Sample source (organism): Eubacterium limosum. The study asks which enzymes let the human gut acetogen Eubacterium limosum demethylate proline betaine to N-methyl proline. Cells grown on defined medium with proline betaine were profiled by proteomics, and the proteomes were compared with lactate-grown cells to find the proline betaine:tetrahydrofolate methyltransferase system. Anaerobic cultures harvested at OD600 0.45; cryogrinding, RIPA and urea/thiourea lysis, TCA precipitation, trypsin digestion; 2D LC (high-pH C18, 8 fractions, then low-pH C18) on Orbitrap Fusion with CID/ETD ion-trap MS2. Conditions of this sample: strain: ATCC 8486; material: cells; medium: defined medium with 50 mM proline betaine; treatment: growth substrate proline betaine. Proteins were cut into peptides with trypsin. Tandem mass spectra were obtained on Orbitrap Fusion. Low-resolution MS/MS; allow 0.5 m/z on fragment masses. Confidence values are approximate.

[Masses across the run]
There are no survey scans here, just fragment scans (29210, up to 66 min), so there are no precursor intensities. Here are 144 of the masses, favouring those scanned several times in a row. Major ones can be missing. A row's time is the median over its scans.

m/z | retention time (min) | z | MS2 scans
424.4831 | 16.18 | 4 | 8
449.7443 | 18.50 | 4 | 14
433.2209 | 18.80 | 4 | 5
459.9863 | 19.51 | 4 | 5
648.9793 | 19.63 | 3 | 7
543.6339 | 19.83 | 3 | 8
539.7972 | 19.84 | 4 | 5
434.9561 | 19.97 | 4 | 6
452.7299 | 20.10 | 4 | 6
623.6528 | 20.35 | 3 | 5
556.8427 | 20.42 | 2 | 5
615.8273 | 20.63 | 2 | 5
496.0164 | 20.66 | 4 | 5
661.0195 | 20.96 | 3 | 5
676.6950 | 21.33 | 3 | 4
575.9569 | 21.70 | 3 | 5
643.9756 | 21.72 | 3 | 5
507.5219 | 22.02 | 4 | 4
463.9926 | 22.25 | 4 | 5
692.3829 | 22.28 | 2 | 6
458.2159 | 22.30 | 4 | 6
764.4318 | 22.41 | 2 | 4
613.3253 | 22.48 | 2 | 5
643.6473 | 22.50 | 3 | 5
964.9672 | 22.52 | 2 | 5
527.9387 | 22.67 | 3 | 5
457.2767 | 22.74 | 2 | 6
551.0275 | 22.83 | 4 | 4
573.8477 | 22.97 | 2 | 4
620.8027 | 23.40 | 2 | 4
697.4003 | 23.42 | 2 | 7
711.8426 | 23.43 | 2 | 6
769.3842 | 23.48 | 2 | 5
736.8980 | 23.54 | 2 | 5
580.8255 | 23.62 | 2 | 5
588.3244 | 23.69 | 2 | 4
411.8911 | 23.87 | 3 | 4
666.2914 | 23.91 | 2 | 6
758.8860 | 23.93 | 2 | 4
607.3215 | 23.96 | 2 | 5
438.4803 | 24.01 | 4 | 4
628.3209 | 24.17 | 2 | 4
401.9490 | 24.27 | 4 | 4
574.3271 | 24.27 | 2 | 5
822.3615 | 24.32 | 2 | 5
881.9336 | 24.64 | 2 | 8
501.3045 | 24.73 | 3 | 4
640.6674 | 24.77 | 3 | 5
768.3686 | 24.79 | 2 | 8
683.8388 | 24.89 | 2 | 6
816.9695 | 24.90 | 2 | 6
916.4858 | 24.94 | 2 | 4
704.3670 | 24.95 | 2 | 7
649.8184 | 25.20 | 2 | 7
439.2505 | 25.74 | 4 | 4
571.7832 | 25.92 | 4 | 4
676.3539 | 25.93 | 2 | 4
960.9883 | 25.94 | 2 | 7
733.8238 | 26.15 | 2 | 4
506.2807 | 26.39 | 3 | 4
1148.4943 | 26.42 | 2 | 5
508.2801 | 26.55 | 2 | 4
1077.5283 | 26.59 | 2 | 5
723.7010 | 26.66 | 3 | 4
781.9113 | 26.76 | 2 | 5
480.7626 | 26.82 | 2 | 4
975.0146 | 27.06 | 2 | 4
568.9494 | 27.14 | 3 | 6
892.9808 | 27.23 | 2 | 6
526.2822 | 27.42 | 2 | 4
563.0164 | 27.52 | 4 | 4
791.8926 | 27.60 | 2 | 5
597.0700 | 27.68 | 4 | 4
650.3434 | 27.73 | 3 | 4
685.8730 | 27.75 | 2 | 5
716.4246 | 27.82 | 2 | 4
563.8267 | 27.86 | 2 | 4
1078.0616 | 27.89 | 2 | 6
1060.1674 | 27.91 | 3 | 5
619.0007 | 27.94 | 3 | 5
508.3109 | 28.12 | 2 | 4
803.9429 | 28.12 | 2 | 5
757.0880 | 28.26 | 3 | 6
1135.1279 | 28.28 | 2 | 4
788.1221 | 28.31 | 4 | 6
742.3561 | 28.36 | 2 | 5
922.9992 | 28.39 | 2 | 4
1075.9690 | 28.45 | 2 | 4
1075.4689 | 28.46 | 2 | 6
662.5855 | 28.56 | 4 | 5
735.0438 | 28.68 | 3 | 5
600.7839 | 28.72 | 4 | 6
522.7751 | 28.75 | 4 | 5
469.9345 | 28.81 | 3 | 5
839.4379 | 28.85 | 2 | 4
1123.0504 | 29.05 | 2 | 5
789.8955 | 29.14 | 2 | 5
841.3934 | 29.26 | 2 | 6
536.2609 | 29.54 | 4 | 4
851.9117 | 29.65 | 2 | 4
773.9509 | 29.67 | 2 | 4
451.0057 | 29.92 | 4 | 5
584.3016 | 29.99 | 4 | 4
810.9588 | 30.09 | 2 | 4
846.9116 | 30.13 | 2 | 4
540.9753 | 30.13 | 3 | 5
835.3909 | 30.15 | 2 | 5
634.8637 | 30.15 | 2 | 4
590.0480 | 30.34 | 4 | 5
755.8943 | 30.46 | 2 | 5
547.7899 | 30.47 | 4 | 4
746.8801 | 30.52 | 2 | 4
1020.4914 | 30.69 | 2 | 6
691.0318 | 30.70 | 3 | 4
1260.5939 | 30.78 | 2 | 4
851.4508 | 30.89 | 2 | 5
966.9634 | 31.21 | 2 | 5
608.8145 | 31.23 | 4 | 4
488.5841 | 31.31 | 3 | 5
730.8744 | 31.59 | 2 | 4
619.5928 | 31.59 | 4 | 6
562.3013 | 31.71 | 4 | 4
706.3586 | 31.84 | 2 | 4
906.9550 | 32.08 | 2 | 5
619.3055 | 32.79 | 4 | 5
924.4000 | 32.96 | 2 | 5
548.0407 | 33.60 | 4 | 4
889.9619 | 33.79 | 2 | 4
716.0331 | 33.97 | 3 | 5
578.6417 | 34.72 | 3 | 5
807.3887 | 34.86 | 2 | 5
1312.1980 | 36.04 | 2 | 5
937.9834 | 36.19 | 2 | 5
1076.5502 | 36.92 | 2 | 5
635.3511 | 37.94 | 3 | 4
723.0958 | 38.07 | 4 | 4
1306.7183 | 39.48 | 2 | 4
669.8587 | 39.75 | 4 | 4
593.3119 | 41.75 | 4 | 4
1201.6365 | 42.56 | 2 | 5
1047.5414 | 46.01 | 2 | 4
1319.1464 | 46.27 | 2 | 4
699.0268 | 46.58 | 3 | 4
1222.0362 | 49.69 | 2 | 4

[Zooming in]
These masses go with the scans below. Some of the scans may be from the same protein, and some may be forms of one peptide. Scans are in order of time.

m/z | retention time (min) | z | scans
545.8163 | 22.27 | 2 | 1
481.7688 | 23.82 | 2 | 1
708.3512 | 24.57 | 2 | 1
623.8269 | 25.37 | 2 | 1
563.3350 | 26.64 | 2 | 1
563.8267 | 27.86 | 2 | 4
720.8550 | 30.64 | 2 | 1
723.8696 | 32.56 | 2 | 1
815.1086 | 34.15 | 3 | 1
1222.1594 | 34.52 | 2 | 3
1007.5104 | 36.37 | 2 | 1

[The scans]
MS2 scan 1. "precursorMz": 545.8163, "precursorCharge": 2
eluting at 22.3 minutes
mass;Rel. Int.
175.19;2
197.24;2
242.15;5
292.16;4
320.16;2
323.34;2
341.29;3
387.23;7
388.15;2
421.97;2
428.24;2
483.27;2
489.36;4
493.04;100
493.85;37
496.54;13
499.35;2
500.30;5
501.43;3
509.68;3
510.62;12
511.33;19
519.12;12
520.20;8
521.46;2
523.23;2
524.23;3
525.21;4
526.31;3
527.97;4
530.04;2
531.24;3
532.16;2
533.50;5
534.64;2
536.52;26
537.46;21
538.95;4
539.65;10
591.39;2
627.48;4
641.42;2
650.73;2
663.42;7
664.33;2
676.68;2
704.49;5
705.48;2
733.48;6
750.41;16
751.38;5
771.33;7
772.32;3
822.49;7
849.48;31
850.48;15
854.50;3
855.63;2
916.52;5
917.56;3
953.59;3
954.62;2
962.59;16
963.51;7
Peak annotations: 849.48 = y7; 750.41 = y6; 962.59 = y8; 850.48 = y7 isotope; 963.51 = y8 isotope; 663.42 = y5; 387.23 = y3; 733.48 = y6-NH3; 751.38 = y6 isotope; 704.49 = b6; 500.30 = y4; 242.15 = b2; 916.52 = b8; 917.56 = b8 isotope; 341.29 = b3; 705.48 = b6 isotope; 483.27 = y4-NH3; 591.39 = b5; 428.24 = b4; 388.15 = y3 isotope; 664.33 = y5 isotope; 175.19 = y1
Sequences that fit:
1. KIVSYLPDR	0.99
From: ABC transporter ATP-binding protein (PTZ04_10310, A0ABT5UQG0)

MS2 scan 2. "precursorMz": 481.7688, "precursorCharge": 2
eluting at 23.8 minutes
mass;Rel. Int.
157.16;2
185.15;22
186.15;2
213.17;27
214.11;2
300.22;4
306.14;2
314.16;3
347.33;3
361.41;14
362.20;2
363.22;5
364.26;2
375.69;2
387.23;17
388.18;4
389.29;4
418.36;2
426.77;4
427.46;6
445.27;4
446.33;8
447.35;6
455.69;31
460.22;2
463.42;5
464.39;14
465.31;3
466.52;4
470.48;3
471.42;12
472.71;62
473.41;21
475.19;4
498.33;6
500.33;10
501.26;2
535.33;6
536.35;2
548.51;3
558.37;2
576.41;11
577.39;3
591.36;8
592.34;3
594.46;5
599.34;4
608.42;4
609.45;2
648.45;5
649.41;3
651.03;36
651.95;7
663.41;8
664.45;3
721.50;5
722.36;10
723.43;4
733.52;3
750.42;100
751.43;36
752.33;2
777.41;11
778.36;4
Compared with scan 1, this peptide measures about 128.09 Da lighter. Recurring here: scan 1's y3, y4, y5 and y6. Shifted by that mass: scan 1's b3 to 213.17 (b2 here), b4 to 300.22 (b3 here), b5 to 463.42 (b4 here), b6 to 576.41 (b5 here).
Peak annotations: 750.42 = y6; 472.71 = p-H2O++; 751.43 = y6 isotope; 213.17 = b2; 185.15 = a2; 387.23 = y3; 576.41 = b5; 500.33 = y4; 663.41 = y5; 463.42 = b4; 445.27 = b4-H2O; 388.18 = y3 isotope; 300.22 = b3; 577.39 = b5 isotope; 664.45 = y5 isotope; 157.16 = y1-H2O; 501.26 = y4 isotope; 558.37 = b5-H2O
Sequences that fit:
1. IVSYLPDR	0.99
From: ABC transporter ATP-binding protein (PTZ04_10310, A0ABT5UQG0)

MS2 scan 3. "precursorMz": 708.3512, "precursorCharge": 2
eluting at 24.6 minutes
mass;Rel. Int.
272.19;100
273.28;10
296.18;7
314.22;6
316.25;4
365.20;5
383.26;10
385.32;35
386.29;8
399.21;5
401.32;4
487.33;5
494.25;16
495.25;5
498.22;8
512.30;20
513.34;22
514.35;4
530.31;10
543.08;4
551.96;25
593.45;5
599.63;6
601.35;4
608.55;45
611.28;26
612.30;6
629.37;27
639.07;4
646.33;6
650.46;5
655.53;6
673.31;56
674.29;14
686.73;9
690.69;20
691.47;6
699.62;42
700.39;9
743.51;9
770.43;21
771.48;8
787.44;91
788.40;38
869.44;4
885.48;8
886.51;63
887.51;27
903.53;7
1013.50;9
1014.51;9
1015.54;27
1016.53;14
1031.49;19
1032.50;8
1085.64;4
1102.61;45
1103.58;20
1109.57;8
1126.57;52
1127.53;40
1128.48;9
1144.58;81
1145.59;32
Peak annotations: 272.19 = y2; 787.44 = y6; 1144.58 = b10; 886.51 = y7; 673.31 = y5; 1126.57 = b10-H2O; 608.55 = y10++; 1102.61 = y9; 699.62 = p-H2O++; 1127.53 = b10-H2O isotope; 788.40 = y6 isotope; 385.32 = y3; 1145.59 = b10 isotope; 887.51 = y7 isotope; 1015.54 = y8; 629.37 = b6; 611.28 = b6-H2O; 551.96 = y9++; 513.34 = y4; 770.43 = y6-NH3; 1103.58 = y9 isotope; 512.30 = b5-H2O; 1031.49 = b9; 674.29 = y5 isotope; 1016.53 = y8 isotope; 530.31 = b5; 383.26 = b4-H2O; 1013.50 = b9-H2O; 743.51 = b7; 386.29 = y3 isotope; 771.48 = y6-NH3 isotope; 885.48 = b8-H2O; 1032.50 = b9 isotope; 903.53 = b8; 296.18 = b3-H2O; 612.30 = b6-H2O isotope; 655.53 = y5-H2O; 314.22 = b3; 401.32 = b4; 601.35 = a6; 869.44 = y7-NH3; 514.35 = y4 isotope; 1085.64 = y9-NH3
Sequences that fit:
1. EALSEVNC[Carbamidomethyl]QLPR	0.99
From: ABC transporter ATP-binding protein (PTZ04_10310, A0ABT5UQG0)

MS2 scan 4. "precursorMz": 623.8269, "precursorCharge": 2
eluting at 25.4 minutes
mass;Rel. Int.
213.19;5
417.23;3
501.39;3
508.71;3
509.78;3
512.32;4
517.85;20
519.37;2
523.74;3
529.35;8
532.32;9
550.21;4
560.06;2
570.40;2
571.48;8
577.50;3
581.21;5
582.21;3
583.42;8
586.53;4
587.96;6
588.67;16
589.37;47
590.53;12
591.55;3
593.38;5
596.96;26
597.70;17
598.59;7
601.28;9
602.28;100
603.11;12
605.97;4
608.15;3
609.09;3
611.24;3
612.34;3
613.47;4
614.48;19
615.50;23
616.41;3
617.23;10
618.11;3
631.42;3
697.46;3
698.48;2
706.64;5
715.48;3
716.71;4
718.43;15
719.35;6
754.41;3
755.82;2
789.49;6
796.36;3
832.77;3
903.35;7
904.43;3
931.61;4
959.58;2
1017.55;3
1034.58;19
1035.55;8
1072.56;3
Peak annotations: 517.85 = y9++; 1034.58 = y9; 718.43 = y6; 532.32 = y4; 1035.55 = y9 isotope; 529.35 = b5; 789.49 = y7; 719.35 = y6 isotope; 213.19 = b2; 512.32 = b5-NH3; 613.47 = y5-H2O; 501.39 = a5; 1017.55 = y9-NH3; 697.46 = b7-H2O; 417.23 = y3; 1072.56 = b10; 631.42 = y5; 616.41 = b6; 715.48 = b7; 959.58 = b9
Sequences that fit:
1. IVMNASVDEIR	0.99
From: ABC transporter ATP-binding protein (PTZ04_10310, A0ABT5UQG0)

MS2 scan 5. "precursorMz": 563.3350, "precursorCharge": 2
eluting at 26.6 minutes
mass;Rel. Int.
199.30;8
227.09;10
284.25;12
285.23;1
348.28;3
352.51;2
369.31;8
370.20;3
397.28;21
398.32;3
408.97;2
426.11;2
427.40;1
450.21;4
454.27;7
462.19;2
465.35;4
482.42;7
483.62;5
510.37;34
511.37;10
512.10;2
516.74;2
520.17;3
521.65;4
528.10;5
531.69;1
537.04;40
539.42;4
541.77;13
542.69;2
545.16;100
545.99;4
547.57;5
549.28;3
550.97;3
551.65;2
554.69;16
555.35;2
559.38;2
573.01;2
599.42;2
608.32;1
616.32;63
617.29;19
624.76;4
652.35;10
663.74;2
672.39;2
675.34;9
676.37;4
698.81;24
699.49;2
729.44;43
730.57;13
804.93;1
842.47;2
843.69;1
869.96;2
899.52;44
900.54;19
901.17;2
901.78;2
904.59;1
Peak annotations: 616.32 = y7; 899.52 = y10; 729.44 = y8; 510.37 = b5; 397.28 = b4; 617.29 = y7 isotope; 900.54 = y10 isotope; 554.69 = p-H2O++; 730.57 = y8 isotope; 284.25 = b3; 511.37 = b5 isotope; 227.09 = b2; 199.30 = a2; 369.31 = a4; 482.42 = a5; 539.42 = a6; 348.28 = y4; 398.32 = b4 isotope; 842.47 = y9
Sequences that fit:
1. IIGLLGPNGSGK	0.99
From: ABC transporter ATP-binding protein (PTZ04_10310, A0ABT5UQG0)

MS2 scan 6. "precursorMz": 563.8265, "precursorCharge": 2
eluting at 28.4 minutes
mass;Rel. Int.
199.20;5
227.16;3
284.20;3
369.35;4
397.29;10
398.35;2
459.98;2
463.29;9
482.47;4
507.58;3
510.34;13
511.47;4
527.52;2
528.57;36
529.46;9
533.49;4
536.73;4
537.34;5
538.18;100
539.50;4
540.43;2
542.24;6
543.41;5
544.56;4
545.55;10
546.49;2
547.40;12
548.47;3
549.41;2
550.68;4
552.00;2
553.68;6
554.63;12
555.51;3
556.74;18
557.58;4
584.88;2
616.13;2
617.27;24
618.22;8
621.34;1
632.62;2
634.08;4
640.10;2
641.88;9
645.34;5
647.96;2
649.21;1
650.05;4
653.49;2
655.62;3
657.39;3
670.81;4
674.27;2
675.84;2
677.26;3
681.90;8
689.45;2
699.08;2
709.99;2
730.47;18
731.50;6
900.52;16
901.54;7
Against scan 5, the neutral mass is about 0.98 Da heavier. Shared peaks include that scan's b2, b3, b4 and b5.
Peak annotations: 617.27 = y7; 730.47 = y8; 900.52 = y10; 510.34 = b5; 554.63 = p-H2O++; 397.29 = b4; 463.29 = y5; 618.22 = y7 isotope; 901.54 = y10 isotope; 542.24 = y6-H2O; 731.50 = y8 isotope; 199.20 = a2; 369.35 = a4; 482.47 = a5; 511.47 = b5 isotope; 284.20 = b3; 227.16 = b2; 398.35 = b4 isotope
Sequences that fit:
1. IIGLLGPN[Deamidated]GSGK	0.85
From: ABC transporter ATP-binding protein (PTZ04_10310, A0ABT5UQG0)

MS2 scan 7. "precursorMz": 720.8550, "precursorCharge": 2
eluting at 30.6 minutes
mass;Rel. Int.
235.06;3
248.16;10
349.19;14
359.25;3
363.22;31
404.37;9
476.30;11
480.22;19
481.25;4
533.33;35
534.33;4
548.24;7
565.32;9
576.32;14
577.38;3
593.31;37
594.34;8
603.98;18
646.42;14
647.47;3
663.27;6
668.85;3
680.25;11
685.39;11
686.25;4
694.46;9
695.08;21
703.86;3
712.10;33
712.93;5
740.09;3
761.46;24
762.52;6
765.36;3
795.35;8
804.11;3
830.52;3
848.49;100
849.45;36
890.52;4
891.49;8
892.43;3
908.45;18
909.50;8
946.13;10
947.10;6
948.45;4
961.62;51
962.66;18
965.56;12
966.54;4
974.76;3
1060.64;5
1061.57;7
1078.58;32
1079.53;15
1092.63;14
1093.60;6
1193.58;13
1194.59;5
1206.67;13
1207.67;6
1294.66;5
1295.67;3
Peak annotations: 848.49 = y8; 961.62 = y9; 593.31 = b5; 849.45 = y8 isotope; 533.33 = y5; 712.10 = p-H2O++; 1078.58 = b10; 363.22 = y3; 761.46 = y7; 480.22 = b4; 962.66 = y9 isotope; 908.45 = b8; 603.98 = y11++; 1079.53 = b10 isotope; 349.19 = b3; 1092.63 = y10; 576.32 = b5-NH3; 646.42 = y6; 1206.67 = y11; 1193.58 = b11; 965.56 = b9; 680.25 = b6; 476.30 = y4; 685.39 = y12++; 248.16 = y2; 565.32 = a5; 795.35 = b7; 594.34 = b5 isotope; 891.49 = b8-NH3; 909.50 = b8 isotope; 1061.57 = b10-NH3; 1207.67 = y11 isotope; 762.52 = y7 isotope; 1093.60 = y10 isotope; 663.27 = b6-NH3; 1194.59 = b11 isotope; 1060.64 = b10-H2O; 1294.66 = b12; 481.25 = b4 isotope; 966.54 = b9 isotope; 534.33 = y5 isotope; 948.45 = b9-NH3; 890.52 = b8-H2O; 647.47 = y6 isotope; 1295.67 = b12 isotope; 892.43 = b8-NH3 isotope; 830.52 = y8-H2O; 577.38 = b5-NH3 isotope; 235.06 = b2
Sequences that fit:
1. AYNMISDLGIDTK	0.99
From: ABC transporter ATP-binding protein (PTZ04_10310, A0ABT5UQG0)

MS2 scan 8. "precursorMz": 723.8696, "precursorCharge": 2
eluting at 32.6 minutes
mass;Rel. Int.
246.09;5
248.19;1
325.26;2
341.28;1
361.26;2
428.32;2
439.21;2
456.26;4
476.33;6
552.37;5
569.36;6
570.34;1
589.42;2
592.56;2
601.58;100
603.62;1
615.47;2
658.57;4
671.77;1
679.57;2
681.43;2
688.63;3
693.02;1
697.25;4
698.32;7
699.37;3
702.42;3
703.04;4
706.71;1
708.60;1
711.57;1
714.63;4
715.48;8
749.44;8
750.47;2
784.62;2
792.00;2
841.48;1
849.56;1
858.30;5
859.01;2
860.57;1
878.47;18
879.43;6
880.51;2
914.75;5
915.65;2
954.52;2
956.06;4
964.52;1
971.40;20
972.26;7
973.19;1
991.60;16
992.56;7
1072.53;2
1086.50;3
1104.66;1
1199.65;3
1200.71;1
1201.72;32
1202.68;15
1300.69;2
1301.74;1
Peak annotations: 601.58 = y10++; 1201.72 = y10; 971.40 = b8; 878.47 = y7; 991.60 = y8; 1202.68 = y10 isotope; 749.44 = y6; 698.32 = b6; 992.56 = y8 isotope; 972.26 = b8 isotope; 476.33 = y4; 569.36 = b5; 879.43 = y7 isotope; 552.37 = b5-NH3; 858.30 = b7; 246.09 = b2; 456.26 = b4; 658.57 = y11++; 699.37 = b6 isotope; 1199.65 = b10; 1086.50 = b9; 439.21 = b4-NH3; 361.26 = y3; 428.32 = a4; 750.47 = y6 isotope; 1300.69 = b11; 954.52 = b8-NH3; 589.42 = y5; 1301.74 = b11 isotope; 248.19 = y2; 1200.71 = b10 isotope; 570.34 = b5 isotope
Sequences that fit:
1. MNPILEC[Carbamidomethyl]IDLTK	0.99
From: ABC transporter ATP-binding protein (PTZ04_10310, A0ABT5UQG0)

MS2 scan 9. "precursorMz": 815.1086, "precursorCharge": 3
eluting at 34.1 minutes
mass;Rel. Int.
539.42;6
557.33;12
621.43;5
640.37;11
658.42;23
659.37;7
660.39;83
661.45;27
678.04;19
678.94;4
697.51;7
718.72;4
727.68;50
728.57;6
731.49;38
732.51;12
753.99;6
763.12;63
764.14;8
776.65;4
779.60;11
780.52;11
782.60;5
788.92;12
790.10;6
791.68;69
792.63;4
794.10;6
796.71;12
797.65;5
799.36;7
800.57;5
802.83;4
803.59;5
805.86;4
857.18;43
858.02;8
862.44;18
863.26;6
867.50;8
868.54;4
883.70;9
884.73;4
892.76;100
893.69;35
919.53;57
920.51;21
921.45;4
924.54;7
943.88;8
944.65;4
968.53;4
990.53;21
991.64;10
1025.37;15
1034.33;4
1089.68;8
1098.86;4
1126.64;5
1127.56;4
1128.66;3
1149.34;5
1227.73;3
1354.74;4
Peak annotations: 892.76 = b19++; 660.39 = y6; 791.68 = b17++; 763.12 = b16++; 919.53 = y9; 727.68 = b15++; 857.18 = b18++; 731.49 = y7; 661.45 = y6 isotope; 658.42 = b7 or y13++; 990.53 = y10; 920.51 = y9 isotope; 678.04 = b14++; 862.44 = y8; 1025.37 = b22-H2O++; 732.51 = y7 isotope; 557.33 = b6; 640.37 = b7-H2O; 991.64 = y10 isotope; 883.70 = b19-H2O++; 753.99 = b16-H2O++; 863.26 = y8 isotope; 539.42 = b6-H2O; 621.43 = b13++; 1354.74 = b14
Sequences that fit:
1. TATGLLTPTSGQLLVAGMAPSVETK	0.90
From: ABC transporter ATP-binding protein (PTZ04_10310, A0ABT5UQG0)

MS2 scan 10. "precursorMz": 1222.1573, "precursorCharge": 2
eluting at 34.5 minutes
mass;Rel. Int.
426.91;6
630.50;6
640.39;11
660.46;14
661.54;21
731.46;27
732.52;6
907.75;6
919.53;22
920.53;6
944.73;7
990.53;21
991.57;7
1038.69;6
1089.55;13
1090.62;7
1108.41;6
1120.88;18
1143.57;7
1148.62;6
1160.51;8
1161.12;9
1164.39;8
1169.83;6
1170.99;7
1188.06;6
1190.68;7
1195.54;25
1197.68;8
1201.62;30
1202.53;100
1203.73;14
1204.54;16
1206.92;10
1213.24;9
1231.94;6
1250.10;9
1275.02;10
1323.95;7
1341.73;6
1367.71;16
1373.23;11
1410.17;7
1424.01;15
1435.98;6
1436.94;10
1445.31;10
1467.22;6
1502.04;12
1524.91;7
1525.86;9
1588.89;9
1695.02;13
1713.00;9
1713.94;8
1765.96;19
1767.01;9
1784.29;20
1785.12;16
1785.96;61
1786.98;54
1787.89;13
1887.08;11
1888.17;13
Same neutral mass as scan 9, in a different charge state and at about the same time. The peaks in common include that scan's y6, y7, y9 and y10.
Peak annotations: 1202.53 = y12; 1785.96 = y18; 1786.98 = y18 isotope; 731.46 = y7; 919.53 = y9; 990.53 = y10; 1765.96 = b19-H2O; 660.46 = y6; 1203.73 = y12 isotope; 1888.17 = y19 isotope; 1089.55 = y11; 1695.02 = b18-H2O; 1887.08 = y19; 640.39 = b7-H2O; 1436.94 = b15-NH3; 1213.24 = p-H2O++; 1713.00 = b18; 1713.94 = b18 isotope; 991.57 = y10 isotope; 1524.91 = b16; 1090.62 = y11 isotope; 732.52 = y7 isotope; 920.53 = y9 isotope; 1435.98 = b15-H2O; 630.50 = a7
Sequences that fit:
1. TATGLLTPTSGQLLVAGMAPSVETK	0.90
From: ABC transporter ATP-binding protein (PTZ04_10310, A0ABT5UQG0)

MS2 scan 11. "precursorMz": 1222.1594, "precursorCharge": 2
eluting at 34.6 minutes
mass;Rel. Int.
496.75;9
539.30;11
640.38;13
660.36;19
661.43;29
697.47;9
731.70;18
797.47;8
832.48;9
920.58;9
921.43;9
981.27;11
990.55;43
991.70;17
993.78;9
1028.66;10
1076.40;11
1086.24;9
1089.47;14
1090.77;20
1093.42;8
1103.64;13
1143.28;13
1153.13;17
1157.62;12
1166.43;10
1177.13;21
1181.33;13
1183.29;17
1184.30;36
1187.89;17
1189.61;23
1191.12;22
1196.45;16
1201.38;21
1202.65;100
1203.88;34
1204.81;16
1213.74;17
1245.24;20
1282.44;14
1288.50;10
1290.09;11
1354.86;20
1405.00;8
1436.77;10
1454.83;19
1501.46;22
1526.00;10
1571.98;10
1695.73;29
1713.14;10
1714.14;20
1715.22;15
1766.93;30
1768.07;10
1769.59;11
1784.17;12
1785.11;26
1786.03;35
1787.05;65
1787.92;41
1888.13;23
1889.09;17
The same neutral mass as scan 9, at another charge and at about the same time. The peaks in common include that scan's b14, y6 and y10.
Peak annotations: 1202.65 = y12; 990.55 = y10; 1786.03 = y18; 1766.93 = b19-NH3; 1354.86 = b14; 660.36 = y6; 991.70 = y10 isotope; 640.38 = b7-H2O; 1784.17 = b19; 539.30 = b6-H2O; 1436.77 = b15-NH3; 1768.07 = b19-NH3 isotope
Sequences that fit:
1. TATGLLTPTSGQLLVAGMAPSVETK	0.90
From: ABC transporter ATP-binding protein (PTZ04_10310, A0ABT5UQG0)

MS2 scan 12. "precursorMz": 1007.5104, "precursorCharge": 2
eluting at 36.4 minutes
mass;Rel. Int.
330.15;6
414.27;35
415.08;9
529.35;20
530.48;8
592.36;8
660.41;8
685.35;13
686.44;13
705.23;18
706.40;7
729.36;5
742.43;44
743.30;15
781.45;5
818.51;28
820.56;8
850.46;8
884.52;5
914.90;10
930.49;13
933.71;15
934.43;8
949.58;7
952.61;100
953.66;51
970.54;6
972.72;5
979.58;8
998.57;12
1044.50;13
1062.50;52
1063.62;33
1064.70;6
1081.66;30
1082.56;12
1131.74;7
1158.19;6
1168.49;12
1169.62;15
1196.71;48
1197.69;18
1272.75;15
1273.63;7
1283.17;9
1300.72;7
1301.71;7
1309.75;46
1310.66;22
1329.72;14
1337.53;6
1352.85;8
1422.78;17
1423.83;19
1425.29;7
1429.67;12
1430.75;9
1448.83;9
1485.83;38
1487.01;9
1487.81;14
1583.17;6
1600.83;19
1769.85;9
Peak annotations: 952.61 = y10; 1062.50 = b9; 953.66 = y10 isotope; 1196.71 = y12; 1309.75 = y13; 742.43 = y8; 1485.83 = b14; 414.27 = y4; 1063.62 = b9 isotope; 1081.66 = y11; 818.51 = b7; 1310.66 = y13 isotope; 529.35 = y5; 1600.83 = b15; 1197.69 = y12 isotope; 1422.78 = y14; 933.71 = b8; 1272.75 = b11; 743.30 = y8 isotope; 1329.72 = b12; 685.35 = y7; 1044.50 = b9-H2O; 998.57 = p-H2O++; 1082.56 = y11 isotope; 914.90 = y17++; 415.08 = y4 isotope; 1487.01 = b14 isotope; 592.36 = b5; 530.48 = y5 isotope; 1301.71 = a12; 1273.63 = b11 isotope; 1131.74 = a10
Sequences that fit:
1. DAELYLLDEPIGGVDPAAR	0.99
From: ABC transporter ATP-binding protein (PTZ04_10310, A0ABT5UQG0)

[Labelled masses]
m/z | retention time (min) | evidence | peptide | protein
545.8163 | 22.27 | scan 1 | KIVSYLPDR | ABC transporter ATP-binding protein (A0ABT5UQG0)
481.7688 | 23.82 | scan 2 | IVSYLPDR | ABC transporter ATP-binding protein (A0ABT5UQG0)
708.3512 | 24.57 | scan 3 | EALSEVNC[Carbamidomethyl]QLPR | ABC transporter ATP-binding protein (A0ABT5UQG0)
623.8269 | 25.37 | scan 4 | IVMNASVDEIR | ABC transporter ATP-binding protein (A0ABT5UQG0)
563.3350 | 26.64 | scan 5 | IIGLLGPNGSGK | ABC transporter ATP-binding protein (A0ABT5UQG0)
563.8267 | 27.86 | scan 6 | IIGLLGPN[Deamidated]GSGK | ABC transporter ATP-binding protein (A0ABT5UQG0)
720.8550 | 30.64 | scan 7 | AYNMISDLGIDTK | ABC transporter ATP-binding protein (A0ABT5UQG0)
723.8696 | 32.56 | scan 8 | MNPILEC[Carbamidomethyl]IDLTK | ABC transporter ATP-binding protein (A0ABT5UQG0)
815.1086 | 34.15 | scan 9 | TATGLLTPTSGQLLVAGMAPSVETK | ABC transporter ATP-binding protein (A0ABT5UQG0)
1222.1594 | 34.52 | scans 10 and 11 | TATGLLTPTSGQLLVAGMAPSVETK | ABC transporter ATP-binding protein (A0ABT5UQG0)
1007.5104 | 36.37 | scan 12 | DAELYLLDEPIGGVDPAAR | ABC transporter ATP-binding protein (A0ABT5UQG0)

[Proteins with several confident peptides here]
- Scans 1, 2, 3, 4, 5, 6, 7, 8, 9, 10, 11 and 12: 9 peptides of ABC transporter ATP-binding protein (PTZ04_10310, A0ABT5UQG0). These scans cover residues 1-12, 18-29, 32-43, 49-82, 110-122, 145-163 and 205-215 of its 232 residues.